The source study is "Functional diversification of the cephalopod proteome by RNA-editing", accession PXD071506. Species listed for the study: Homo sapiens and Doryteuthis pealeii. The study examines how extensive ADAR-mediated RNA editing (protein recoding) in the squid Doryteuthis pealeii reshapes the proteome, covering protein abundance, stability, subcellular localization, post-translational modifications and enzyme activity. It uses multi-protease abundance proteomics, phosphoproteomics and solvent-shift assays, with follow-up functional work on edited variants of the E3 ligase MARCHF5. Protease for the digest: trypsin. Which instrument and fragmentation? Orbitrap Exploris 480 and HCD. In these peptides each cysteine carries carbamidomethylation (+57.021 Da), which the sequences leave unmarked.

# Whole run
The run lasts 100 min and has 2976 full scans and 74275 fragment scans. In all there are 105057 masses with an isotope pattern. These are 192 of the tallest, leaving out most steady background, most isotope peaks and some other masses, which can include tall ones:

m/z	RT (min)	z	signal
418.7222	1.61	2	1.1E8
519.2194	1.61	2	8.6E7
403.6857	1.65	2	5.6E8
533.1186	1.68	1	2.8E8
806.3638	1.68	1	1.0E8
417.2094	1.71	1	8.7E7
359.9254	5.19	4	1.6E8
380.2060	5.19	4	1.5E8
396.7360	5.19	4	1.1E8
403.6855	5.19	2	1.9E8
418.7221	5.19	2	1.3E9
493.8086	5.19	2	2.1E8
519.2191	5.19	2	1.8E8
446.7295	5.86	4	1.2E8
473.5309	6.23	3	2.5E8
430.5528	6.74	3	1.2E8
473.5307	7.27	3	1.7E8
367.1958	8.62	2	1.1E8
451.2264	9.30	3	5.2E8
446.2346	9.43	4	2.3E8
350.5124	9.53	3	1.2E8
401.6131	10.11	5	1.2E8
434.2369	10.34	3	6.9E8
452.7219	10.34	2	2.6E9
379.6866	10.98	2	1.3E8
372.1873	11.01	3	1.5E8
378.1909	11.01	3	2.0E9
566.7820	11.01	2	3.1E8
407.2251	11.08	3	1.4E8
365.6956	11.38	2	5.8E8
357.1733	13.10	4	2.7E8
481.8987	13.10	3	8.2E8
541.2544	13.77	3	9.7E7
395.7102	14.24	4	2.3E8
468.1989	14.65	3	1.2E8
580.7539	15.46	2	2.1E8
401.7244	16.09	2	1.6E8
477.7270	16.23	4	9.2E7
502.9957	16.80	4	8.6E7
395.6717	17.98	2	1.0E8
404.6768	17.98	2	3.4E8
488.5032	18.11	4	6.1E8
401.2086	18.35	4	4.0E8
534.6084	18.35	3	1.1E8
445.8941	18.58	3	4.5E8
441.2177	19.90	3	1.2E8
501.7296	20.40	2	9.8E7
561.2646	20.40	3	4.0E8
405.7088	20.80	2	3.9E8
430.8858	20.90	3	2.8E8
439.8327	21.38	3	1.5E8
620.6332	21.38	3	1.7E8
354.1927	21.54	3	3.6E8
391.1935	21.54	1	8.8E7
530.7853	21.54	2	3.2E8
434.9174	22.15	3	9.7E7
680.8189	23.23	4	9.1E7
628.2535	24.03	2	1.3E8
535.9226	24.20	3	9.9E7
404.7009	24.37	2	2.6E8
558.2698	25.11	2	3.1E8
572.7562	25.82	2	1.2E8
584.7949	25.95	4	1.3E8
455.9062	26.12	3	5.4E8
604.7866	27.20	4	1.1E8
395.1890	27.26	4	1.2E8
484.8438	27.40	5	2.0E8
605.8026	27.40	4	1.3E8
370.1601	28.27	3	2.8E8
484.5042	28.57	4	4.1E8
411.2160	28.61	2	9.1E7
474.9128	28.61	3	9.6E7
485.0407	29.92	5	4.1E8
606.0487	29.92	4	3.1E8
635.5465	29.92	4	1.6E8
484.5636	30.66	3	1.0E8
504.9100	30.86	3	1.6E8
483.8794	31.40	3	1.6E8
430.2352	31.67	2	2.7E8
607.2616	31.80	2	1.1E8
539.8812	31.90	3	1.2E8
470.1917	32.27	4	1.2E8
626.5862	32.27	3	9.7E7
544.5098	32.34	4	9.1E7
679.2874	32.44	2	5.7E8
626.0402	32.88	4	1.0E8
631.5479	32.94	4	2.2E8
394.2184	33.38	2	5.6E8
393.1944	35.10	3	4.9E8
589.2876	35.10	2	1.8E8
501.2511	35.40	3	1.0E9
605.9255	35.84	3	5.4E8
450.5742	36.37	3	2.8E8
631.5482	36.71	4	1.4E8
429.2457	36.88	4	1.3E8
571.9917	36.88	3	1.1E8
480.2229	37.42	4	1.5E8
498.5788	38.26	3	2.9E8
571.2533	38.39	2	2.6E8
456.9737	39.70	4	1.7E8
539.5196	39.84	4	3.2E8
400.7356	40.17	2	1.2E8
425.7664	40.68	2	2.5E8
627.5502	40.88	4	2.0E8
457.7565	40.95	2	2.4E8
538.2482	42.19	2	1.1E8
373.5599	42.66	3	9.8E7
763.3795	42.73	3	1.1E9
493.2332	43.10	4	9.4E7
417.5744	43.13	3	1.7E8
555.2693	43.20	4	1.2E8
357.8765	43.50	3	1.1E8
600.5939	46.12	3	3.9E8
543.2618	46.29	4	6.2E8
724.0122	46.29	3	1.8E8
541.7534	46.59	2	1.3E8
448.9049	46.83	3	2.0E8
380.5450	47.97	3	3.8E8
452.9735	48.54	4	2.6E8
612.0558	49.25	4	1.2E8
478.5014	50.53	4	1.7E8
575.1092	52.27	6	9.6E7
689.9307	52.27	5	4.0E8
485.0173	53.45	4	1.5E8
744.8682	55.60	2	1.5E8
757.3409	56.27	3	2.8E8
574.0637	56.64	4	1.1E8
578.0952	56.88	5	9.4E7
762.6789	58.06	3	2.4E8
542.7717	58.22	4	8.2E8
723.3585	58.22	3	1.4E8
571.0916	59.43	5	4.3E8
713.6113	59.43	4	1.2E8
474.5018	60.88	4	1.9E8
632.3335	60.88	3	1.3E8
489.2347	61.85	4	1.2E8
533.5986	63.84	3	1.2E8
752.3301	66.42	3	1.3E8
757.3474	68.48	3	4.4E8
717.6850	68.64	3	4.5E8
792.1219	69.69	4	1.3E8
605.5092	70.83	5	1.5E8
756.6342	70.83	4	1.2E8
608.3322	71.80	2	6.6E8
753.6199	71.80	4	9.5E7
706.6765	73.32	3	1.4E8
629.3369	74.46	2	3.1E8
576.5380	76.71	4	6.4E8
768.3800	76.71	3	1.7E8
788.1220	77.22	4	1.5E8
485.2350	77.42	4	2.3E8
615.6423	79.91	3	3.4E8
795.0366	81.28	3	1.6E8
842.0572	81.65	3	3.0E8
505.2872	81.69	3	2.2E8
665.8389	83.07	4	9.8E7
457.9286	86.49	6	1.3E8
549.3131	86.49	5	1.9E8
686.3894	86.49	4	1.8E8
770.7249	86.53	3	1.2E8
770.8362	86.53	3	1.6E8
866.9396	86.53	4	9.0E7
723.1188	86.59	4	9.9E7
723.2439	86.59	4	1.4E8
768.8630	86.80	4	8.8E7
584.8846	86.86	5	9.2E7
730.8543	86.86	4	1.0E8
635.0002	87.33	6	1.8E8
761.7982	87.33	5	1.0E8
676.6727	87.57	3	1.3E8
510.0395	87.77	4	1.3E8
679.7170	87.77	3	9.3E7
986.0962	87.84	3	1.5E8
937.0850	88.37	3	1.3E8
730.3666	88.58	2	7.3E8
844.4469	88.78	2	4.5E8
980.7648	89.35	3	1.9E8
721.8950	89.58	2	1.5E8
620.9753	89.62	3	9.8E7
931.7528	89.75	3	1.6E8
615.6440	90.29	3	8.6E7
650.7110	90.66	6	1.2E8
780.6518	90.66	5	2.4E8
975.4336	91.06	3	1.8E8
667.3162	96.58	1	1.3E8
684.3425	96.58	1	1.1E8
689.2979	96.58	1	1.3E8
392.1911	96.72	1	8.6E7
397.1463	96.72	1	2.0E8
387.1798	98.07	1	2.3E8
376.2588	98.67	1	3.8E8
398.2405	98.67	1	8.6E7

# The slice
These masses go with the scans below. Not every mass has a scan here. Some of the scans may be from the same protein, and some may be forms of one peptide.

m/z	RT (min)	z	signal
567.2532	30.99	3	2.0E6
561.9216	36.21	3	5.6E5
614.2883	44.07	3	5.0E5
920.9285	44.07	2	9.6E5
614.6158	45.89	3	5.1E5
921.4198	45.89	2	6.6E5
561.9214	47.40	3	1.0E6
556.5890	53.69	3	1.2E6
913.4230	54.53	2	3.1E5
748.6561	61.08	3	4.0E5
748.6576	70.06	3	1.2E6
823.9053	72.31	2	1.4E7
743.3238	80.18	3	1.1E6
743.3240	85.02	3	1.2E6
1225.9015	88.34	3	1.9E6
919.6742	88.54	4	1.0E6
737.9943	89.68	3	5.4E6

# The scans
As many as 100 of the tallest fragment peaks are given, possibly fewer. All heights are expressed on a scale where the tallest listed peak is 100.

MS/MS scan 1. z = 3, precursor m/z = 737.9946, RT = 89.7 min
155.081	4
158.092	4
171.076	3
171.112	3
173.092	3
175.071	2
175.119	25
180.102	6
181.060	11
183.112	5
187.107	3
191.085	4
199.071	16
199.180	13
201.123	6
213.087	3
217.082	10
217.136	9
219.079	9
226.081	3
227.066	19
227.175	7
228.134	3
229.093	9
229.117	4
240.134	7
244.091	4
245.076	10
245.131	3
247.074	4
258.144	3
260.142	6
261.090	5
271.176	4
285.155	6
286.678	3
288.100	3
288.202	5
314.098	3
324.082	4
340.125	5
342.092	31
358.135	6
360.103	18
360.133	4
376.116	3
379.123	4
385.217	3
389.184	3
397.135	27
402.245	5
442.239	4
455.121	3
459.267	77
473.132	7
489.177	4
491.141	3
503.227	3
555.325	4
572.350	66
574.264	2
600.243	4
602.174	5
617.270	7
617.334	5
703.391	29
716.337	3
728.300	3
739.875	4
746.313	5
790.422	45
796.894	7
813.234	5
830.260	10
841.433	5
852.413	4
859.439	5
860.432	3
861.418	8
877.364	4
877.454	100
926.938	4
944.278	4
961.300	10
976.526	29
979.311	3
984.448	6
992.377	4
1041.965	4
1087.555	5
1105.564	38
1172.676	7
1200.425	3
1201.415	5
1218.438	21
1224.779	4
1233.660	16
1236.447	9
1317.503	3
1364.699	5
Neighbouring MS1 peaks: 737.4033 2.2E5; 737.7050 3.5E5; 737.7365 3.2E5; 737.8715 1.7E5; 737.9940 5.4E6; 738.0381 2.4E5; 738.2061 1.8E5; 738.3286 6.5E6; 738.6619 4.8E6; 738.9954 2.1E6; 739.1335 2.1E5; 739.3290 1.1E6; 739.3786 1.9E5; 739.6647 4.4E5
ID: EDDMENNMKEVSSMIGNLR (confidence 99%)
What each peak is: 158.092 y1-NH3, 171.112 IG internal, 175.071 SS internal, 175.119 y1, 187.107 VS internal, 191.085 SM-CO internal, 201.123 EV-CO internal, 217.082 a2, 217.136 MI-CO internal, 219.079 SM internal, 226.081 EN-H2O internal, 227.066 b2-H2O, 228.134 NL internal, 229.093 NN internal, 229.117 EV internal, 240.134 KE-H2O internal, 244.091 EN internal, 245.076 b2, 245.131 MI internal, 247.074 DM internal, 258.144 KE internal, 260.142 MK internal, 261.090 ME internal, 271.176 y2-NH3, 285.155 IGN internal, 286.678 y5++, 288.202 y2, 340.125 ENN-H2O internal, 342.092 b3-H2O, 358.135 ENN internal, 360.103 b3, 360.133 NNM internal, 376.116 DME internal, 385.217 y3-NH3, 389.184 MKE internal, 402.245 y3, 442.239 y4-NH3, 459.267 y4, 473.132 b4-H2O, 489.177 MENN internal, 491.141 b4, 503.227 NMKE internal, 555.325 y5-NH3, 572.350 y5, 602.174 b5-H2O, 617.334 y11++, 703.391 y6, 739.875 y13++, 790.422 y7, 796.894 y14++, 830.260 b7-H2O, 852.413 y15-H2O++, 859.439 y8-H2O, 860.432 y8-NH3, 861.418 y15++, 877.364 b15++, 877.454 y8, 926.938 y16++, 961.300 b8-H2O, 976.526 y9, 979.311 b8, 984.448 y17++, 1041.965 y18++, 1087.555 y10-H2O, 1105.564 y10, 1218.438 b10-H2O, 1233.660 y11, 1236.447 b10, 1317.503 b11-H2O, 1364.699 y12

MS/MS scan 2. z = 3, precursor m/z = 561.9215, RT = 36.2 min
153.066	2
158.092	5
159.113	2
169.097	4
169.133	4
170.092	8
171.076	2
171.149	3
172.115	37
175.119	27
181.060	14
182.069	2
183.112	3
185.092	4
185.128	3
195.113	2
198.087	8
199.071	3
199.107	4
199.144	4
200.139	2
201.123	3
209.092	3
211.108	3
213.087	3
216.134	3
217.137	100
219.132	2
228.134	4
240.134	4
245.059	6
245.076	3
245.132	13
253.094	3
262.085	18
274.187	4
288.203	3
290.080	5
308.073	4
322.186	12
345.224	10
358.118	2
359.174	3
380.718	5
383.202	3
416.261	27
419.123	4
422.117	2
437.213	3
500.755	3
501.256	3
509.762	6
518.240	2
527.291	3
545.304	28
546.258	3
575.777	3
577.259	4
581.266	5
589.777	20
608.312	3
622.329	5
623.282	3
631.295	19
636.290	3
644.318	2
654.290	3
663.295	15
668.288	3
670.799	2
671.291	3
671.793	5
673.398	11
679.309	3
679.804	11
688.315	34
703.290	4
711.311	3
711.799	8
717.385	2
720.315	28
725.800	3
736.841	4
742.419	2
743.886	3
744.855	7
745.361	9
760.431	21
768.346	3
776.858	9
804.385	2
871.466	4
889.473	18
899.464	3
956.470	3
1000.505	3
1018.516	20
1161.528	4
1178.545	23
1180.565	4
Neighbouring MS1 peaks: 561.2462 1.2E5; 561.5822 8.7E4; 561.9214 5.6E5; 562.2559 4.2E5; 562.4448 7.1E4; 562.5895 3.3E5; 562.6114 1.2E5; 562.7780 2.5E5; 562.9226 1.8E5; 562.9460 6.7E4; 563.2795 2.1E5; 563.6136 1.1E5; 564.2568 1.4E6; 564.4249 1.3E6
ID: MLNM[Oxidation]CEESKEAGIR (confidence 99%)
What each peak is: 158.092 y1-NH3, 175.119 y1, 200.139 LN-CO internal, 216.134 SK internal, 217.137 a2, 228.134 LN internal, 245.132 b2, 262.085 NM[Oxidation] internal, 288.203 y2, 290.080 CE internal, 308.073 M[Oxidation]C internal, 345.224 y3, 359.174 b3, 380.718 y7++, 416.261 y4, 419.123 CEE internal, 422.117 NM[Oxidation]C internal, 500.755 y9-H2O++, 501.256 y9-H2O++ M+1, 509.762 y9++, 518.240 y13+++, 527.291 y5-H2O, 545.304 y5, 581.266 y10-NH3++, 589.777 y10++, 631.295 y11-CH4SO++, 654.290 y11-H2O++, 663.295 y11++, 673.398 y6, 688.315 y12-CH4SO++, 711.311 y12-H2O++, 711.799 y12-NH3++, 720.315 y12++, 742.419 y7-H2O, 744.855 y13-CH4SO++, 745.361 y13-CH4SO++ M+1, 760.431 y7, 768.346 y13-NH3++, 776.858 y13++, 871.466 y8-H2O, 889.473 y8, 1000.505 y9-H2O, 1018.516 y9, 1161.528 y10-NH3, 1178.545 y10

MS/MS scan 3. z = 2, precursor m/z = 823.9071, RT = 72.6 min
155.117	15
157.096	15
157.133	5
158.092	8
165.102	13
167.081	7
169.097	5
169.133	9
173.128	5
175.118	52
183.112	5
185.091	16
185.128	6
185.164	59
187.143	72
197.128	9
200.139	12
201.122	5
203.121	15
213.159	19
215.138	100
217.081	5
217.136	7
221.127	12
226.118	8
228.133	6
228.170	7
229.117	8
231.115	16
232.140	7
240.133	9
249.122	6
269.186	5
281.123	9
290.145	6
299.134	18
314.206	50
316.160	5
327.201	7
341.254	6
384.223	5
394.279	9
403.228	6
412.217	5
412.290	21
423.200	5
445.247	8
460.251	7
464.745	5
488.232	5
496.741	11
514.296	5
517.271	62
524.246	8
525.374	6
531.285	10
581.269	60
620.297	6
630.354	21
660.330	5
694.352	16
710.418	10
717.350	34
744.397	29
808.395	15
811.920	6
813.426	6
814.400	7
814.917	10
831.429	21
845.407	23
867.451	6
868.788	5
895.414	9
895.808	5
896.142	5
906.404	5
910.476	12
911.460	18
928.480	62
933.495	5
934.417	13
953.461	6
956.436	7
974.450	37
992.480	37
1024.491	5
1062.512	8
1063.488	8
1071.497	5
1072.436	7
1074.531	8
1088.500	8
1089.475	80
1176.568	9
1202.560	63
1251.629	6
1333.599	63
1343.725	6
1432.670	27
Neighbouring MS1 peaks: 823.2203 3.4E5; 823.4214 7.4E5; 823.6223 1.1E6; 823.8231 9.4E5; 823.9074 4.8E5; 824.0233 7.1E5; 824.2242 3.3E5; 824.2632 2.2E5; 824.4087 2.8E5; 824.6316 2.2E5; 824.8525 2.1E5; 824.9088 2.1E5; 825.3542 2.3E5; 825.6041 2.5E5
ID: TLVMLDEQGEQLDR (confidence 99%)
What each peak is: 158.092 y1-NH3, 175.118 y1, 185.164 LV-CO internal, 187.143 a2, 197.128 b2-H2O, 201.122 LD-CO internal, 203.121 VM-CO internal, 213.159 LV internal, 215.138 b2, 229.117 LD internal, 231.115 VM internal, 290.145 y2, 314.206 b3, 403.228 y3, 445.247 b4, 531.285 y4, 660.330 y5, 717.350 y6, 845.407 y7, 956.436 y8-H2O, 974.450 y8, 1089.475 y9, 1202.560 y10, 1333.599 y11, 1432.670 y12

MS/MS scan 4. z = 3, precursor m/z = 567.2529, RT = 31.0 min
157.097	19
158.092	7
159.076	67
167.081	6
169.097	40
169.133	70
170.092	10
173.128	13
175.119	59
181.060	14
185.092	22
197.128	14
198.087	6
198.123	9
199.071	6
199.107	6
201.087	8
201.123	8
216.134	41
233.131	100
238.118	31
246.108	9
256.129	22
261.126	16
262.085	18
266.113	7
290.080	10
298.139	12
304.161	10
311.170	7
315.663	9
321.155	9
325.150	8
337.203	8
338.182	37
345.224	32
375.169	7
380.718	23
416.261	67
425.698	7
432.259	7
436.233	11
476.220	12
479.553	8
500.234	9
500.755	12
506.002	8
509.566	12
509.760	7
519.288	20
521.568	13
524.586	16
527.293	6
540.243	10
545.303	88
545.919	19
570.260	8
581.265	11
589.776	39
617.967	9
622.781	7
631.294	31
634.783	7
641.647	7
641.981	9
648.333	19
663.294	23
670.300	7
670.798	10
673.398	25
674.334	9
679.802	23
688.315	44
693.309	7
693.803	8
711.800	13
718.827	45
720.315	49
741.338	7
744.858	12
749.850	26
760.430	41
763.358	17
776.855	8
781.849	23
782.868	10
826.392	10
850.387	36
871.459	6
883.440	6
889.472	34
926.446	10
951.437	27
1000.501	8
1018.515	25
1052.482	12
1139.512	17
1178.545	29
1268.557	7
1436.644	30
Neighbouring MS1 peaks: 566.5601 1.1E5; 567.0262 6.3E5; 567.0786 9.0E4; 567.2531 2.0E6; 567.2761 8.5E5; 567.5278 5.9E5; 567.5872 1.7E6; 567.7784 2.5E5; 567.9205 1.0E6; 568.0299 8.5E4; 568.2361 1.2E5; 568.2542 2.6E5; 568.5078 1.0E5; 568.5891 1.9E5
Compared with scan 2, this peptide measures about 15.99 Da heavier. Shared peaks include scan 2's y8, y9, y9++, y10, y10++, y11++, y12++ and y13++. Moved by the same mass: scan 2's b2 to 261.126, b3 to 375.169.
ID: M[Oxidation]LNM[Oxidation]CEESKEAGIR (confidence 99%)
What each peak is: 158.092 y1-NH3, 175.119 y1, 197.128 b2-CH4SO, 233.131 a2, 261.126 b2, 311.170 b3-CH4SO, 337.203 y6++, 345.224 y3, 375.169 b3, 380.718 y7++, 416.261 y4, 436.233 y8-H2O++, 500.755 y9-H2O++, 509.760 y9++, 527.293 y5-H2O, 545.303 y5, 545.919 p-CH4SO+++, 581.265 y10-NH3++, 589.776 y10++, 631.294 y11-CH4SO++, 663.294 y11++, 673.398 y6, 688.315 y12-CH4SO++, 711.800 y12-NH3++, 720.315 y12++, 744.858 y13-CH4SO++, 760.430 y7, 776.855 y13++, 871.459 y8-H2O, 889.472 y8, 1000.501 y9-H2O, 1018.515 y9, 1178.545 y10

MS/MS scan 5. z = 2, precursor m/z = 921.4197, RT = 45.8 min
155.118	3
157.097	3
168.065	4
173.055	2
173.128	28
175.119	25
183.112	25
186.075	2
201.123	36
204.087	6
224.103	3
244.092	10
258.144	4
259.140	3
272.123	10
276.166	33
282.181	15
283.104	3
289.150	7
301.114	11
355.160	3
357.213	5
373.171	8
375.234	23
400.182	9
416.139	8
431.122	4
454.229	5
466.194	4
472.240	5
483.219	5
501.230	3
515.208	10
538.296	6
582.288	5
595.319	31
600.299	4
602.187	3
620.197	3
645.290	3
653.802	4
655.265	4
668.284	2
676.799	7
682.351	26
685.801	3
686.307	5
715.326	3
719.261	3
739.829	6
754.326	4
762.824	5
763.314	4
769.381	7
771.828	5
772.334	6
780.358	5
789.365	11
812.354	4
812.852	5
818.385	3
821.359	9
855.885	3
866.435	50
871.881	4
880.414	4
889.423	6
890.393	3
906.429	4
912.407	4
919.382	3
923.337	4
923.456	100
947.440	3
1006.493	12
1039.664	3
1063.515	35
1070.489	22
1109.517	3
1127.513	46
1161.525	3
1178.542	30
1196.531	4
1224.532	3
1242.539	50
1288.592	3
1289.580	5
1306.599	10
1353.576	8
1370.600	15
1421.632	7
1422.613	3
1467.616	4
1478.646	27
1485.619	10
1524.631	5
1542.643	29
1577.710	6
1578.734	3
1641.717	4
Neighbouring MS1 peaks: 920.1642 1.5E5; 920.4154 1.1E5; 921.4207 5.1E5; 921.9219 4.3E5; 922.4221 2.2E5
ID: VTVGDQN[Deamidated]GM[Oxidation]GPSSGYVTR (confidence 99%)
What each peak is: 157.097 VG internal, 173.055 GD internal, 173.128 a2, 175.119 y1, 183.112 b2-H2O, 201.123 b2, 244.092 DQ internal, 258.144 TVG internal, 259.140 y2-NH3, 272.123 VGD internal, 276.166 y2, 282.181 b3-H2O, 301.114 GDQ internal, 357.213 b4, 373.171 TVGD internal, 375.234 y3, 400.182 VGDQ internal, 416.139 GDQN[Deamidated] internal, 454.229 b5-H2O, 472.240 b5, 538.296 y4, 582.288 b6-H2O, 595.319 y5, 600.299 b6, 653.802 y13-CH4SO++, 676.799 y13-H2O++, 682.351 y6, 685.801 y13++, 715.326 b7, 739.829 y15-CH4SO++, 754.326 b8-H2O, 762.824 y15-H2O++, 763.314 y15-NH3++, 769.381 y7, 771.828 y15++, 772.334 y15++ M+1, 789.365 y16-CH4SO++, 812.354 y16-H2O++, 812.852 y16-NH3++, 821.359 y16++, 866.435 y8, 871.881 y17++, 889.423 p-CH4SO++, 906.429 y9-NH3, 912.407 p-H2O++, 919.382 b9, 923.456 y9, 1006.493 y10-CH4SO, 1063.515 y11-CH4SO, 1070.489 y10, 1127.513 y11, 1178.542 y12-CH4SO, 1224.532 y12-H2O, 1242.539 y12, 1306.599 y13-CH4SO, 1353.576 y13-NH3, 1370.600 y13, 1421.632 y14-CH4SO, 1467.616 b15, 1478.646 y15-CH4SO, 1485.619 y14, 1524.631 y15-H2O, 1542.643 y15, 1577.710 y16-CH4SO, 1641.717 y16

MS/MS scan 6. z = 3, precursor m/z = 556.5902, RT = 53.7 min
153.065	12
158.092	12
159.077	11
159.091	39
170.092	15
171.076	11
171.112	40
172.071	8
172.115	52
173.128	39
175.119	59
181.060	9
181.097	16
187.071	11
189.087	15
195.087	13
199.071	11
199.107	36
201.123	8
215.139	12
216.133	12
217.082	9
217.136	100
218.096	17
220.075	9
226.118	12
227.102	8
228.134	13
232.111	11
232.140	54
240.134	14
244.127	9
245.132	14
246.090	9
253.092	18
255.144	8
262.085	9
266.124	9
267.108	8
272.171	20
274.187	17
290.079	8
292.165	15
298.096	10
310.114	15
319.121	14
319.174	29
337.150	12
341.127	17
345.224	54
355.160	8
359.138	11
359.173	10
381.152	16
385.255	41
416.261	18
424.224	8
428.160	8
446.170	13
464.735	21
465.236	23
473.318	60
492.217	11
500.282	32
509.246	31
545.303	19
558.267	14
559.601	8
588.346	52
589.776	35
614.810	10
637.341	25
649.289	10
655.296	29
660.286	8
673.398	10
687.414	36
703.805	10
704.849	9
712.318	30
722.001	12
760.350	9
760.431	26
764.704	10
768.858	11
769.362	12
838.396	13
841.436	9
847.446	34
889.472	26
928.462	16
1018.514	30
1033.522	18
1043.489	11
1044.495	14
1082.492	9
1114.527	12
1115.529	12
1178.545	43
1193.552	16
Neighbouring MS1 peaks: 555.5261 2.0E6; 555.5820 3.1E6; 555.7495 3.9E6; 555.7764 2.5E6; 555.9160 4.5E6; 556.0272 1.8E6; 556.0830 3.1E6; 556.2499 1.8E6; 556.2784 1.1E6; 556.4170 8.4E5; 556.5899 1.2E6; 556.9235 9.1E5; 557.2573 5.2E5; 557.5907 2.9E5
Relative to scan 2, the neutral mass is about 15.99 Da lighter. Shared peaks include that scan's y4, y5, y6, y7, y8, y9, y10 and y10++. Moved by the same mass, divided by the ion's charge: scan 2's y11++ to 655.296, y12++ to 712.318, y13++ to 768.858.
ID: MLNMCEESKEAGIR (confidence 99%)
What each peak is: 158.092 y1-NH3, 175.119 y1, 217.136 a2, 245.132 b2, 345.224 y3, 359.173 b3, 416.261 y4, 545.303 y5, 589.776 y10++, 655.296 y11++, 673.398 y6, 703.805 y12-NH3++, 712.318 y12++, 760.350 y13-NH3++, 760.431 y7, 768.858 y13++, 769.362 y13++ M+1, 889.472 y8, 1018.514 y9, 1178.545 y10

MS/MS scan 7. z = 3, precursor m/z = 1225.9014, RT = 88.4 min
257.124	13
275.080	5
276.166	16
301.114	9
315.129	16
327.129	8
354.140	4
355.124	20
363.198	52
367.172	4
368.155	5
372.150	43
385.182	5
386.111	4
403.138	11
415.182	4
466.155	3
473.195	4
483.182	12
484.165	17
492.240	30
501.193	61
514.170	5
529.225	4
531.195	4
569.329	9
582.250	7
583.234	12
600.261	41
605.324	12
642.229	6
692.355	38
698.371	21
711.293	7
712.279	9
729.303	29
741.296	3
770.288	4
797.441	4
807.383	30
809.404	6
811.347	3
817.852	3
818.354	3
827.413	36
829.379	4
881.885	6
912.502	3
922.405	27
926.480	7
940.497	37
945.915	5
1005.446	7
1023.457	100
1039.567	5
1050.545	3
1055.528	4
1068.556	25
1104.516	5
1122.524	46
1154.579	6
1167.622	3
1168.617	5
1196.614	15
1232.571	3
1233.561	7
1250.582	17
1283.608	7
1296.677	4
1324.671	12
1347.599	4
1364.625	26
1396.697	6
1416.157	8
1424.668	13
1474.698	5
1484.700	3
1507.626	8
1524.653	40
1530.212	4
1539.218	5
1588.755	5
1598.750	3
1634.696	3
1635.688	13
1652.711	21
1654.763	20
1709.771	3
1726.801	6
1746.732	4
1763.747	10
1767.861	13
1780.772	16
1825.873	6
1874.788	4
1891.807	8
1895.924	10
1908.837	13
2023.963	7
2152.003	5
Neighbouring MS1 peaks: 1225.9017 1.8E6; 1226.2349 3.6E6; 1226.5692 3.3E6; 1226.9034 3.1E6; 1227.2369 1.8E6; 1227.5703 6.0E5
ID: [Acetyl]-SANGEVEVPKTELEEIQQQCNQVTDDSLESTR (confidence 99%)
What each peak is: 257.124 QQ internal, 275.080 CN internal, 276.166 y2, 301.114 NGE internal, 315.129 b3, 354.140 b4-H2O, 355.124 b4-NH3, 363.198 y3, 372.150 b4, 385.182 QQQ internal, 403.138 QCN internal, 415.182 GEVE internal, 473.195 a5, 483.182 b5-H2O, 484.165 b5-NH3, 492.240 y4, 501.193 b5, 531.195 QQCN internal, 569.329 PKTEL internal, 582.250 b6-H2O, 583.234 b6-NH3, 600.261 b6, 605.324 y5, 692.355 y6, 698.371 PKTELE internal, 711.293 b7-H2O, 712.279 b7-NH3, 729.303 b7, 807.383 y7, 811.347 b8-NH3, 817.852 y14-H2O++, 818.354 y14-NH3++, 881.885 y15-H2O++, 922.405 y8, 945.915 y16-H2O++, 1005.446 y9-H2O, 1023.457 y9, 1104.516 y10-H2O, 1122.524 y10, 1232.571 y11-H2O, 1233.561 y11-NH3, 1250.582 y11, 1283.608 b12, 1347.599 y12-NH3, 1364.625 y12, 1396.697 b13, 1416.157 y24-NH3++, 1424.668 y24++, 1507.626 y13-NH3, 1524.653 y13, 1530.212 y26-NH3++, 1634.696 y14-H2O, 1635.688 y14-NH3, 1652.711 y14, 1654.763 b15, 1763.747 y15-NH3, 1767.861 b16, 1780.772 y15, 1891.807 y16-NH3, 1895.924 b17, 1908.837 y16, 2023.963 b18

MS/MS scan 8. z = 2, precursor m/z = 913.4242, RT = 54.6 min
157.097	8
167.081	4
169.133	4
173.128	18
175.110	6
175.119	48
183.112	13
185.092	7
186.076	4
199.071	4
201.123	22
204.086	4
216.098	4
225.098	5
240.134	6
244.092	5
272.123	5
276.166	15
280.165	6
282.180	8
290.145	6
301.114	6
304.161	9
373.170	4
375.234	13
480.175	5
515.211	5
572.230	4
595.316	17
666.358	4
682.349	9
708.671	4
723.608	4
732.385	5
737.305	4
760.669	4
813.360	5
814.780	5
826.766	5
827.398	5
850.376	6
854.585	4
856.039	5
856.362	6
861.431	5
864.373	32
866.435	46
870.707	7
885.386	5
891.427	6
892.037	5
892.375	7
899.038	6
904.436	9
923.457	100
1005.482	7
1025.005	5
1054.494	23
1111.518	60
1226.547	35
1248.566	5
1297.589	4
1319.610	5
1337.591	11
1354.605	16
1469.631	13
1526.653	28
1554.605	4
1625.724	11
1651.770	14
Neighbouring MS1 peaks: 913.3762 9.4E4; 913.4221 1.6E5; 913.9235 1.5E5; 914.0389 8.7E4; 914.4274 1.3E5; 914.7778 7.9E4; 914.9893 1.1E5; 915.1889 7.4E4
Relative to scan 5, this peptide measures about 15.99 Da lighter. Shared peaks include scan 5's b2, y1, y2, y3, y5, y6, y8 and y9. Moved by the same mass: scan 5's y10 to 1054.494, y11 to 1111.518, y12 to 1226.547, y13 to 1354.605, y14 to 1469.631.
ID: VTVGDQN[Deamidated]GMGPSSGYVTR (confidence 99%)
What each peak is: 157.097 VG internal, 167.081 PS-H2O internal, 173.128 a2, 175.119 y1, 183.112 b2-H2O, 185.092 PS internal, 201.123 b2, 216.098 DQ-CO internal, 244.092 DQ internal, 272.123 VGD internal, 276.166 y2, 282.180 b3-H2O, 301.114 GDQ internal, 373.170 TVGD internal, 375.234 y3, 595.316 y5, 682.349 y6, 813.360 y16++, 866.435 y8, 923.457 y9, 1054.494 y10, 1111.518 y11, 1226.547 y12, 1354.605 y13, 1469.631 y14, 1526.653 y15, 1625.724 y16

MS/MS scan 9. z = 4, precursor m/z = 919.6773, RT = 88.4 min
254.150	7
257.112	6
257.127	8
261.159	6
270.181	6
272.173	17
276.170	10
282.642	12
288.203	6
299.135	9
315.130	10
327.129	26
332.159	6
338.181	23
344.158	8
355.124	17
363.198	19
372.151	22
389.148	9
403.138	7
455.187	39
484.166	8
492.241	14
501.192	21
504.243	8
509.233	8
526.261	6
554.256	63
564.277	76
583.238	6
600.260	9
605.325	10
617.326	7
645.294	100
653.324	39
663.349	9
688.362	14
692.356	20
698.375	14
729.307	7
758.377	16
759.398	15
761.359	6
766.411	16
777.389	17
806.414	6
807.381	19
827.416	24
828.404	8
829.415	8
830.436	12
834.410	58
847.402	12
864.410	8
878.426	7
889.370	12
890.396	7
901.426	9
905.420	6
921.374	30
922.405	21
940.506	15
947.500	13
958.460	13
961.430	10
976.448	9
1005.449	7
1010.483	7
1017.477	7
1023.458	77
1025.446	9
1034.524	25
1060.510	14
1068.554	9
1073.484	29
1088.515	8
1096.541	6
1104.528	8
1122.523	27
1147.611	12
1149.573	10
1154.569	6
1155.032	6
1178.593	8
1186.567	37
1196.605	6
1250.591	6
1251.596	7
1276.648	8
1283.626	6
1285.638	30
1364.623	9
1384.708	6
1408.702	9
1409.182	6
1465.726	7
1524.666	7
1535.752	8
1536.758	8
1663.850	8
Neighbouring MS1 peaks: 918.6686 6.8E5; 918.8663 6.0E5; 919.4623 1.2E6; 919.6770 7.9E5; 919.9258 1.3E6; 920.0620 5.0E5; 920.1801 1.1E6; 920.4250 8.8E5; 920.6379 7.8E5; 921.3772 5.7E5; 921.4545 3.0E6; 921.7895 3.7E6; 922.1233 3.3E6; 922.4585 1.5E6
The same neutral mass as scan 7, in a different charge state and at about the same time. Shared peaks include scan 7's y6, y7, y8, y9, y10, y11, y12 and y13.
ID: [Acetyl]-SANGEVEVPKTELEEIQQQCNQVTDDSLESTR (confidence 99%)
What each peak is: 276.170 y2, 315.130 b3, 344.158 a4, 355.124 b4-NH3, 363.198 y3, 372.151 b4, 403.138 QCN internal, 484.166 b5-NH3, 492.241 y4, 501.192 b5, 583.238 b6-NH3, 600.260 b6, 605.325 y5, 692.356 y6, 698.375 PKTELE internal, 729.307 b7, 807.381 y7, 922.405 y8, 1005.449 y9-H2O, 1023.458 y9, 1104.528 y10-H2O, 1122.523 y10, 1154.569 b11, 1250.591 y11, 1251.596 y11 M+1, 1283.626 b12, 1364.623 y12, 1524.666 y13

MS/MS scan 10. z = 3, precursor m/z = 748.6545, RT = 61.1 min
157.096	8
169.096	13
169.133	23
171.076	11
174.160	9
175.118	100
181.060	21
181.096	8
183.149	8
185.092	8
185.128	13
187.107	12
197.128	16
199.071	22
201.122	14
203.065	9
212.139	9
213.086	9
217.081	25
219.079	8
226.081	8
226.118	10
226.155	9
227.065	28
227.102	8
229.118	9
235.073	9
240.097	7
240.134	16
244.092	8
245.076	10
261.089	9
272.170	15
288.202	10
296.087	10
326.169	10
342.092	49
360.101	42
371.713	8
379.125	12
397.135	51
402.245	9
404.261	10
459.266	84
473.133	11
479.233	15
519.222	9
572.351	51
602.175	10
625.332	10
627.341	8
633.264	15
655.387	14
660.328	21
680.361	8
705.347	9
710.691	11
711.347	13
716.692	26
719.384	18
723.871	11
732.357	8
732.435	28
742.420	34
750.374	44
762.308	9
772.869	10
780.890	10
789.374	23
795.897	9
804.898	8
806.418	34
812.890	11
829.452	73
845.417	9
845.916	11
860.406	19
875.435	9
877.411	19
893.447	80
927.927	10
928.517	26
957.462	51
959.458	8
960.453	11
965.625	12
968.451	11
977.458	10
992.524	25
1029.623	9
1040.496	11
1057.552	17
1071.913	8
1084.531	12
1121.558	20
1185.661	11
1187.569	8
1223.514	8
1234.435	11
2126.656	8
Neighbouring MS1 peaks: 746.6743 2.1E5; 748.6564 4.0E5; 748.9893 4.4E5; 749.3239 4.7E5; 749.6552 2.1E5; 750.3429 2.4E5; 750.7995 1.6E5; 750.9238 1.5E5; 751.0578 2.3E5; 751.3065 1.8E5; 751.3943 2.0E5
Against scan 1, this peptide measures about 31.98 Da heavier. Recurring here: scan 1's b2, b3, y1, y2, y3, y4 and y5. Shifted by that mass, divided by the ion's charge: scan 1's y14++ to 812.890, y15++ to 877.411.
ID: EDDMENNM[Oxidation]KEVSSM[Oxidation]IGNLR (confidence 99%)
What each peak is: 175.118 y1, 217.081 a2, 227.065 b2-H2O, 245.076 b2, 288.202 y2, 342.092 b3-H2O, 360.101 b3, 402.245 y3, 459.266 y4, 473.133 b4-H2O, 519.222 NM[Oxidation]KE internal, 572.351 y5, 602.175 b5-H2O, 625.332 y11++, 655.387 y6-CH4SO, 719.384 y6, 742.420 y7-CH4SO, 780.890 y14-CH4SO++, 806.418 y7, 812.890 y14++, 829.452 y8-CH4SO, 845.417 y15-CH4SO++, 845.916 y15-CH4SO++ M+1, 875.435 y8-H2O, 877.411 y15++, 893.447 y8, 928.517 y9-CH4SO, 992.524 y9, 1121.558 y10, 1185.661 y11-CH4SO, 1234.435 b10-H2O

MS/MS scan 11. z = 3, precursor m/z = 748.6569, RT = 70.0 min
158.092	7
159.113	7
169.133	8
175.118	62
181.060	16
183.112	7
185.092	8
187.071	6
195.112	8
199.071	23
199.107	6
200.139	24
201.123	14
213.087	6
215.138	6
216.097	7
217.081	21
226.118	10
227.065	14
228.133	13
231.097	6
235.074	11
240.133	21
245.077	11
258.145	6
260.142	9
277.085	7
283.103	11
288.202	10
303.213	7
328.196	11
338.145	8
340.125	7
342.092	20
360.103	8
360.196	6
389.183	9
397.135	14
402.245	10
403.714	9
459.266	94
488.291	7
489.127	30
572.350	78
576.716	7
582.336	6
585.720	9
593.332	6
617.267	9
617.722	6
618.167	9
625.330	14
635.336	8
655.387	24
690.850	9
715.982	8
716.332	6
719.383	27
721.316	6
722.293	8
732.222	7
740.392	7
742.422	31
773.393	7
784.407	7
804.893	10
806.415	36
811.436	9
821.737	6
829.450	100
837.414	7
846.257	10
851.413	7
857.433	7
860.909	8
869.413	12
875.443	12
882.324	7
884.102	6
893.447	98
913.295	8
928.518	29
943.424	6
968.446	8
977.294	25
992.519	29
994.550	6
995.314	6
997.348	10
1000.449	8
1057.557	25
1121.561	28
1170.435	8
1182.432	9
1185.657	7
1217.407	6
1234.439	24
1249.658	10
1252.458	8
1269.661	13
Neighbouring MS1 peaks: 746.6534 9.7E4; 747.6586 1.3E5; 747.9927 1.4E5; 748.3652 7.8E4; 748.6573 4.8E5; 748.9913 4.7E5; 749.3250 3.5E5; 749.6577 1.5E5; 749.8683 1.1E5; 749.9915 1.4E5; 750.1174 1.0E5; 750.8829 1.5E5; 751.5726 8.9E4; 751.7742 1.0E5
Same precursor as scan 10, but 9 min later. A modification may sit on another residue here, which would move the fragments between the two sites. The peaks in common include scan 10's y4, y5, y6, y7, y8, y9, y10 and y11++.
ID: EDDM[Oxidation]ENNMKEVSSM[Oxidation]IGNLR (confidence 99%)
What each peak is: 158.092 y1-NH3, 175.118 y1, 200.139 NL-CO internal, 217.081 a2, 227.065 b2-H2O, 228.133 NL internal, 235.074 SM[Oxidation] internal, 240.133 KE-H2O internal, 245.077 b2, 258.145 KE internal, 260.142 MK internal, 277.085 M[Oxidation]E internal, 288.202 y2, 328.196 y6-CH4SO++, 342.092 b3-H2O, 360.103 b3, 360.196 y6++, 389.183 MKE internal, 402.245 y3, 403.714 y7++, 459.266 y4, 489.127 b4-H2O, 572.350 y5, 593.332 y11-CH4SO++, 617.722 b10-H2O++, 618.167 b5-H2O, 625.330 y11++, 655.387 y6-CH4SO, 690.850 y12++, 719.383 y6, 742.422 y7-CH4SO, 804.893 y14++, 806.415 y7, 829.450 y8-CH4SO, 837.414 y15-CH4SO++, 846.257 b7-H2O, 860.909 y15-NH3++, 869.413 y15++, 875.443 y8-H2O, 893.447 y8, 928.518 y9-CH4SO, 968.446 y17-CH4SO++, 977.294 b8-H2O, 992.519 y9, 995.314 b8, 1000.449 y17++, 1057.557 y10-CH4SO, 1121.561 y10, 1185.657 y11-CH4SO, 1234.439 b10-H2O, 1249.658 y11

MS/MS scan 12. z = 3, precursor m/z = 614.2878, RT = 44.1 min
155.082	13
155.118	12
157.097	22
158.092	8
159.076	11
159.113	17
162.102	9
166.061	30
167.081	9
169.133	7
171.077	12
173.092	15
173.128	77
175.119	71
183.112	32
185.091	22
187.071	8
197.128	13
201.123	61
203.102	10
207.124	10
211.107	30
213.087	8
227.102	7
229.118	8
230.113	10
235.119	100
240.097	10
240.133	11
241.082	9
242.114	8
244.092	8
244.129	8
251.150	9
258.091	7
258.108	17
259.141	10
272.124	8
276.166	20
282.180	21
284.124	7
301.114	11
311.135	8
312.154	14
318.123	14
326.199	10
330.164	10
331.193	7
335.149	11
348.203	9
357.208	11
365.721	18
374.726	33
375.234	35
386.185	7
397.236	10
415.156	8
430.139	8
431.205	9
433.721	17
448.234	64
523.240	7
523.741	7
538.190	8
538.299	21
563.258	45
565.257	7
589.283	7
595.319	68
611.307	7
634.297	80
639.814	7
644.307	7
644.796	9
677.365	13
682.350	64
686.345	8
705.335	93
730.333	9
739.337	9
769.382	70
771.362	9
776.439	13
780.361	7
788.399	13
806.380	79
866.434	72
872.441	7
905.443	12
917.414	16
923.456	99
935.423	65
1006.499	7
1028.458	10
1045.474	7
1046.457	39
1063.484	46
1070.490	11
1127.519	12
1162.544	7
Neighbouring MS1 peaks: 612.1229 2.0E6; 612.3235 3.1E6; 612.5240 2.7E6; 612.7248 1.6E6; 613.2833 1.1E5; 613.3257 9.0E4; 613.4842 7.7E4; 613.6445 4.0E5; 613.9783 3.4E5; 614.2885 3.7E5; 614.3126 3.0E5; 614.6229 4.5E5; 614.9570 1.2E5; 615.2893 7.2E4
Against scan 5, this peptide measures about 0.98 Da lighter. Shared peaks include that scan's y4, y5, y6, y7, y8, y9, y10 and y11.
ID: VTVGDQNGM[Oxidation]GPSSGYVTR (confidence 99%)
What each peak is: 158.092 y1-NH3, 173.128 a2, 175.119 y1, 183.112 b2-H2O, 201.123 b2, 242.114 GPS internal, 259.141 y2-NH3, 272.124 VGD internal, 276.166 y2, 282.180 b3-H2O, 301.114 GDQ internal, 357.208 b4, 375.234 y3, 415.156 GDQN internal, 433.721 y8++, 538.299 y4, 595.319 y5, 682.350 y6, 769.382 y7, 771.362 b8, 866.434 y8, 905.443 y9-H2O, 923.456 y9, 1006.499 y10-CH4SO, 1070.490 y10, 1127.519 y11

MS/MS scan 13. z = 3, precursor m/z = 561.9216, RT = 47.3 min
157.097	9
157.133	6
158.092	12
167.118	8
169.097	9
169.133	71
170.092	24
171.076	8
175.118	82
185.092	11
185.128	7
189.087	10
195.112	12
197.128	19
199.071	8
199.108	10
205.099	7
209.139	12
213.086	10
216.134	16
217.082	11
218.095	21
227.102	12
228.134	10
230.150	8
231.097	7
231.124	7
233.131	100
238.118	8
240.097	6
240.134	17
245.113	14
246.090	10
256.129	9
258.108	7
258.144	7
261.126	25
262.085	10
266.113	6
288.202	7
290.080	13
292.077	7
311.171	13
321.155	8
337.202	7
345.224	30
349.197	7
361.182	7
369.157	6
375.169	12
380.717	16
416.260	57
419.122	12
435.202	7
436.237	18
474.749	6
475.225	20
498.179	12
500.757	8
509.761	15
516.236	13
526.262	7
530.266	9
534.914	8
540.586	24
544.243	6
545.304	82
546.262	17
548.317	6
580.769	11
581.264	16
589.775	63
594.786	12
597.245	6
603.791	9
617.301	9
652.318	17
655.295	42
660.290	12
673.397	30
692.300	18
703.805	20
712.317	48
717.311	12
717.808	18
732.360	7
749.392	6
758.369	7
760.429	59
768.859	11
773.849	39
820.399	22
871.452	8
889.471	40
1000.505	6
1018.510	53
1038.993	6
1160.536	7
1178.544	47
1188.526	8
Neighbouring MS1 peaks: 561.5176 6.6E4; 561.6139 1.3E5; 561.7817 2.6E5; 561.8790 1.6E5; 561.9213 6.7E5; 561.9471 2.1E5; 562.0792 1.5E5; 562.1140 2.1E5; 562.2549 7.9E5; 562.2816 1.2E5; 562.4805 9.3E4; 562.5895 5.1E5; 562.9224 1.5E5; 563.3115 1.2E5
The same precursor as scan 2, but 11 min later. A modification may sit on another residue here, which would move the fragments between the two sites. The peaks in common include that scan's y6, y7, y7++, y8, y9, y9++, y10 and y10++.
ID: M[Oxidation]LNMCEESKEAGIR (confidence 99%)
What each peak is: 158.092 y1-NH3, 175.118 y1, 189.087 ES-CO internal, 197.128 b2-CH4SO, 199.071 ES-H2O internal, 216.134 SK internal, 217.082 ES internal, 218.095 NM-CO internal, 228.134 LN internal, 230.150 KE-CO internal, 233.131 a2, 240.097 EAG-H2O internal, 240.134 KE-H2O internal, 246.090 NM internal, 258.108 EAG internal, 258.144 KE internal, 261.126 b2, 262.085 CE-CO internal, 288.202 y2, 290.080 CE internal, 292.077 MC internal, 311.171 b3-CH4SO, 337.202 y6++, 345.224 y3, 375.169 b3, 380.717 y7++, 416.260 y4, 419.122 CEE internal, 436.237 y8-H2O++, 500.757 y9-H2O++, 509.761 y9++, 540.586 p-CH4SO+++, 545.304 y5, 580.769 y10-H2O++, 581.264 y10-NH3++, 589.775 y10++, 655.295 y11++, 673.397 y6, 703.805 y12-NH3++, 712.317 y12++, 760.429 y7, 768.859 y13++, 889.471 y8, 1000.505 y9-H2O, 1018.510 y9, 1160.536 y10-H2O, 1178.544 y10

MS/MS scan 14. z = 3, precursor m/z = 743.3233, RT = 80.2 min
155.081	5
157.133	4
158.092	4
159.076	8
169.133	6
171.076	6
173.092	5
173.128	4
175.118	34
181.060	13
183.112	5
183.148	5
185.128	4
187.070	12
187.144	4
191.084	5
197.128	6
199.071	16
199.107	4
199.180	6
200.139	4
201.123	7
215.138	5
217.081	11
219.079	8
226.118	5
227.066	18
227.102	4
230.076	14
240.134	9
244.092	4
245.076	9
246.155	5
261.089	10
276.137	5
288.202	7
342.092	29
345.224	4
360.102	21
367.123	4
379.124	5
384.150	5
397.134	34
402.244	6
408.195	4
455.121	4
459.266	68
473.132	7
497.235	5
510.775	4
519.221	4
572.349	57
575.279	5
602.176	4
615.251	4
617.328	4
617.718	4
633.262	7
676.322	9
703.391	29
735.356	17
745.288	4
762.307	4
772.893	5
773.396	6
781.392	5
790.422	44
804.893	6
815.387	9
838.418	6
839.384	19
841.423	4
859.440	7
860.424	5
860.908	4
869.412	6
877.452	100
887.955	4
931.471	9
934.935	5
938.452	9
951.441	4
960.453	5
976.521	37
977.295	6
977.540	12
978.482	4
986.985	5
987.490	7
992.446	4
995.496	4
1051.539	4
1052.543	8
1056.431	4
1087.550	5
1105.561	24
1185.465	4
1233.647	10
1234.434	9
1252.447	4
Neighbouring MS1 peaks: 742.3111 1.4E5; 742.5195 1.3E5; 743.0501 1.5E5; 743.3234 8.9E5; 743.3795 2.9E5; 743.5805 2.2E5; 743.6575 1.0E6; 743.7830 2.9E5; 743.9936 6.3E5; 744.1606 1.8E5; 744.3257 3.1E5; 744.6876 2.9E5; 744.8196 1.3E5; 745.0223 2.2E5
Compared with scan 10, this peptide measures about 15.99 Da lighter. Shared peaks include scan 10's b2, b3, y1, y2, y3, y4 and y5. Shifted by that mass: that scan's y6 to 703.391, y7 to 790.422, y8 to 877.452, y9 to 976.521, y10 to 1105.561.
ID: EDDMENNM[Oxidation]KEVSSMIGNLR (confidence 99%)
What each peak is: 158.092 y1-NH3, 175.118 y1, 191.084 SM-CO internal, 217.081 a2, 219.079 SM internal, 227.066 b2-H2O, 244.092 EN internal, 245.076 b2, 261.089 ME internal, 276.137 M[Oxidation]K internal, 288.202 y2, 342.092 b3-H2O, 360.102 b3, 402.244 y3, 459.266 y4, 473.132 b4-H2O, 519.221 NM[Oxidation]KE internal, 572.349 y5, 602.176 b5-H2O, 617.328 y11++, 617.718 b10-H2O++, 703.391 y6, 772.893 y14-CH4SO++, 773.396 y7-NH3, 790.422 y7, 804.893 y14++, 859.440 y8-H2O, 860.424 y8-NH3, 860.908 y15-NH3++, 869.412 y15++, 877.452 y8, 934.935 y16++, 960.453 y17-CH4SO++, 976.521 y9, 977.295 b8-H2O, 992.446 y17++, 1087.550 y10-H2O, 1105.561 y10, 1233.647 y11, 1234.434 b10-H2O, 1252.447 b10

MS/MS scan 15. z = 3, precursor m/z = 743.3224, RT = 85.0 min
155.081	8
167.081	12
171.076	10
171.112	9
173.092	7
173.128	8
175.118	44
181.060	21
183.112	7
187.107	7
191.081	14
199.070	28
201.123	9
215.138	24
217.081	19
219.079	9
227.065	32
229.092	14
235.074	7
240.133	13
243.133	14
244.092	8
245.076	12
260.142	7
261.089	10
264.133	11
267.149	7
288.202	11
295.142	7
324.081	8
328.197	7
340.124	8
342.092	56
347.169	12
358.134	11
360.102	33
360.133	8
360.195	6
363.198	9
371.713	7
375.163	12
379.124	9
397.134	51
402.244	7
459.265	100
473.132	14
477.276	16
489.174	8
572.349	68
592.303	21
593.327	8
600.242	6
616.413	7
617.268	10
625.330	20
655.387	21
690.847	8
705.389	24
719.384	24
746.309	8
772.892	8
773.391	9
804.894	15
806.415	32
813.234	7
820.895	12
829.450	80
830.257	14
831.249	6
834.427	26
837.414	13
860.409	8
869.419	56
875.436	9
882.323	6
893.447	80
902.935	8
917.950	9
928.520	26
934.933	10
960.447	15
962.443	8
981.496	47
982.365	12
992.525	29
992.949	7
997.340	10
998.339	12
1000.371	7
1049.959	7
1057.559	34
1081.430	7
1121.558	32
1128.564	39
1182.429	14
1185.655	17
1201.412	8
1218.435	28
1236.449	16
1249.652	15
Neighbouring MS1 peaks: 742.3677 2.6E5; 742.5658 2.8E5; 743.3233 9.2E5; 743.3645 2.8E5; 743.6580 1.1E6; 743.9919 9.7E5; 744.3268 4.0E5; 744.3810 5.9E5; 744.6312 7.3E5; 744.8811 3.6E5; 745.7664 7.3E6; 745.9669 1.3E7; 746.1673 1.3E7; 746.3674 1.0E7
The same precursor as scan 14, but 5 min later. A modification may sit on another residue here, which would move the fragments between the two sites. Recurring here: scan 14's y1, y2, y3, y4, y5, y14++, y15++ and y16++.
ID: EDDMENNMKEVSSM[Oxidation]IGNLR (confidence 99%)
What each peak is: 171.112 IG internal, 175.118 y1, 187.107 VS internal, 217.081 a2, 227.065 b2-H2O, 229.092 NN internal, 235.074 SM[Oxidation] internal, 244.092 EN internal, 245.076 b2, 260.142 MK internal, 261.089 ME internal, 288.202 y2, 328.197 y6-CH4SO++, 340.124 ENN-H2O internal, 342.092 b3-H2O, 358.134 ENN internal, 360.102 b3, 360.133 NNM internal, 360.195 y6++, 402.244 y3, 459.265 y4, 473.132 b4-H2O, 489.174 MENN internal, 572.349 y5, 593.327 y11-CH4SO++, 625.330 y11++, 655.387 y6-CH4SO, 690.847 y12++, 719.384 y6, 772.892 y14-CH4SO++, 773.391 y14-CH4SO++ M+1, 804.894 y14++, 806.415 y7, 829.450 y8-CH4SO, 830.257 b7-H2O, 831.249 b7-NH3, 837.414 y15-CH4SO++, 860.409 y15-H2O++, 869.419 y15++, 875.436 y8-H2O, 893.447 y8, 902.935 y16-CH4SO++, 928.520 y9-CH4SO, 934.933 y16++, 1049.959 y18++, 1057.559 y10-CH4SO, 1121.558 y10, 1185.655 y11-CH4SO, 1218.435 b10-H2O, 1236.449 b10, 1249.652 y11

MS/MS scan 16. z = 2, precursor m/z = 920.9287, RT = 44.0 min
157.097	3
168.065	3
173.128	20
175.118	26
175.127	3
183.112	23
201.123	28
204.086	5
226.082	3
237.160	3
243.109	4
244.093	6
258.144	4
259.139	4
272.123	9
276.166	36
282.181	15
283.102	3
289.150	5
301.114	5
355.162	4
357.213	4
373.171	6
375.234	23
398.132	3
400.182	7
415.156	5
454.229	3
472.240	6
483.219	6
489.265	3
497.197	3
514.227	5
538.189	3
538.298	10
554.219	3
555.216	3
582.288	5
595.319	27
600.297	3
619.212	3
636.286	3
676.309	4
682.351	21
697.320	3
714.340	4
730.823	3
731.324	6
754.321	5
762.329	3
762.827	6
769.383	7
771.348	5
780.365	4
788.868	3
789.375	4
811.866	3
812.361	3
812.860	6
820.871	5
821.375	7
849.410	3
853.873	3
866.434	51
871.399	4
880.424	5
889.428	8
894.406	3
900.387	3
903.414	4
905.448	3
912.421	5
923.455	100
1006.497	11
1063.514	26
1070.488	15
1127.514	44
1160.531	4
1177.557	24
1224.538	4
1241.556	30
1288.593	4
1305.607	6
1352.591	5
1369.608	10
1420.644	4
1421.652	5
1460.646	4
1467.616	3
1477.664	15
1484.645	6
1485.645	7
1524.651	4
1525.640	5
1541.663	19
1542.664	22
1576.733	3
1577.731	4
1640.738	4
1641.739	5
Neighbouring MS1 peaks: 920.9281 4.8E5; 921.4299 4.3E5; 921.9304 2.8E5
Same neutral mass as scan 12, in a different charge state and at about the same time. Recurring here: that scan's y4, y5, y6, y7, y8, y9, y10 and y11.
ID: VTVGDQNGM[Oxidation]GPSSGYVTR (confidence 99%)
What each peak is: 157.097 VG internal, 173.128 a2, 175.118 y1, 183.112 b2-H2O, 201.123 b2, 243.109 QN internal, 244.093 DQ internal, 258.144 TVG internal, 259.139 y2-NH3, 272.123 VGD internal, 276.166 y2, 282.181 b3-H2O, 301.114 GDQ internal, 357.213 b4, 373.171 TVGD internal, 375.234 y3, 400.182 VGDQ internal, 415.156 GDQN internal, 454.229 b5-H2O, 472.240 b5, 538.298 y4, 582.288 b6-H2O, 595.319 y5, 600.297 b6, 676.309 y13-H2O++, 682.351 y6, 697.320 b7-NH3, 714.340 b7, 762.329 y15-H2O++, 762.827 y15-NH3++, 769.383 y7, 788.868 y16-CH4SO++, 789.375 y16-CH4SO++ M+1, 811.866 y16-H2O++, 812.361 y16-NH3++, 812.860 y16-NH3++ M+1, 820.871 y16++, 821.375 y16++ M+1, 849.410 y8-NH3, 866.434 y8, 871.399 y17++, 900.387 b9-H2O, 905.448 y9-H2O, 912.421 p-NH3++, 923.455 y9, 1006.497 y10-CH4SO, 1063.514 y11-CH4SO, 1070.488 y10, 1127.514 y11, 1177.557 y12-CH4SO, 1224.538 y12-NH3, 1241.556 y12, 1305.607 y13-CH4SO, 1352.591 y13-NH3, 1369.608 y13, 1420.644 y14-CH4SO, 1421.652 y14-CH4SO M+1, 1467.616 y14-NH3, 1477.664 y15-CH4SO, 1484.645 y14, 1485.645 y14 M+1, 1541.663 y15, 1542.664 y15 M+1, 1576.733 y16-CH4SO, 1577.731 y16-CH4SO M+1, 1640.738 y16, 1641.739 y16 M+1

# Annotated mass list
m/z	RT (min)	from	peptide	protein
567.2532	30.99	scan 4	M[Oxidation]LNM[Oxidation]CEESKEAGIR	Synaptosomal-associated protein (Q8T3S4)
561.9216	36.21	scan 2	MLNM[Oxidation]CEESKEAGIR	Synaptosomal-associated protein (Q8T3S4)
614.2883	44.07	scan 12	VTVGDQNGM[Oxidation]GPSSGYVTR	Synaptosomal-associated protein (Q8T3S4)
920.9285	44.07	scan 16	VTVGDQNGM[Oxidation]GPSSGYVTR	Synaptosomal-associated protein (Q8T3S4)
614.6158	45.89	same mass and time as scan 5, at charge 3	VTVGDQN[Deamidated]GM[Oxidation]GPSSGYVTR	Synaptosomal-associated protein (Q8T3S4)
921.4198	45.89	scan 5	VTVGDQN[Deamidated]GM[Oxidation]GPSSGYVTR	Synaptosomal-associated protein (Q8T3S4)
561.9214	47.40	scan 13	M[Oxidation]LNMCEESKEAGIR	Synaptosomal-associated protein (Q8T3S4)
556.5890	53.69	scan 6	MLNMCEESKEAGIR	Synaptosomal-associated protein (Q8T3S4)
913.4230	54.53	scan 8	VTVGDQN[Deamidated]GMGPSSGYVTR	Synaptosomal-associated protein (Q8T3S4)
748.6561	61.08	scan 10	EDDMENNM[Oxidation]KEVSSM[Oxidation]IGNLR	Synaptosomal-associated protein (Q8T3S4)
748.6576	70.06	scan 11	EDDM[Oxidation]ENNMKEVSSM[Oxidation]IGNLR	Synaptosomal-associated protein (Q8T3S4)
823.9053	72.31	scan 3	TLVMLDEQGEQLDR	Synaptosomal-associated protein (Q8T3S4)
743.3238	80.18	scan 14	EDDMENNM[Oxidation]KEVSSMIGNLR	Synaptosomal-associated protein (Q8T3S4)
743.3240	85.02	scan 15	EDDMENNMKEVSSM[Oxidation]IGNLR	Synaptosomal-associated protein (Q8T3S4)
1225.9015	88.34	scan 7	[Acetyl]-SANGEVEVPKTELEEIQQQCNQVTDDSLESTR	Synaptosomal-associated protein (Q8T3S4)
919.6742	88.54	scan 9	[Acetyl]-SANGEVEVPKTELEEIQQQCNQVTDDSLESTR	Synaptosomal-associated protein (Q8T3S4)
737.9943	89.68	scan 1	EDDMENNMKEVSSMIGNLR	Synaptosomal-associated protein (Q8T3S4)

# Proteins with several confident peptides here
- Scans 1, 2, 3, 4, 5, 6, 7, 8, 9, 10, 11, 12, 13, 14, 15 and 16: 5 peptides of Synaptosomal-associated protein (Q8T3S4, Doryteuthis pealeii). These scans cover residues 2-33, 35-62, 126-143 and 150-168 of its 212 residues.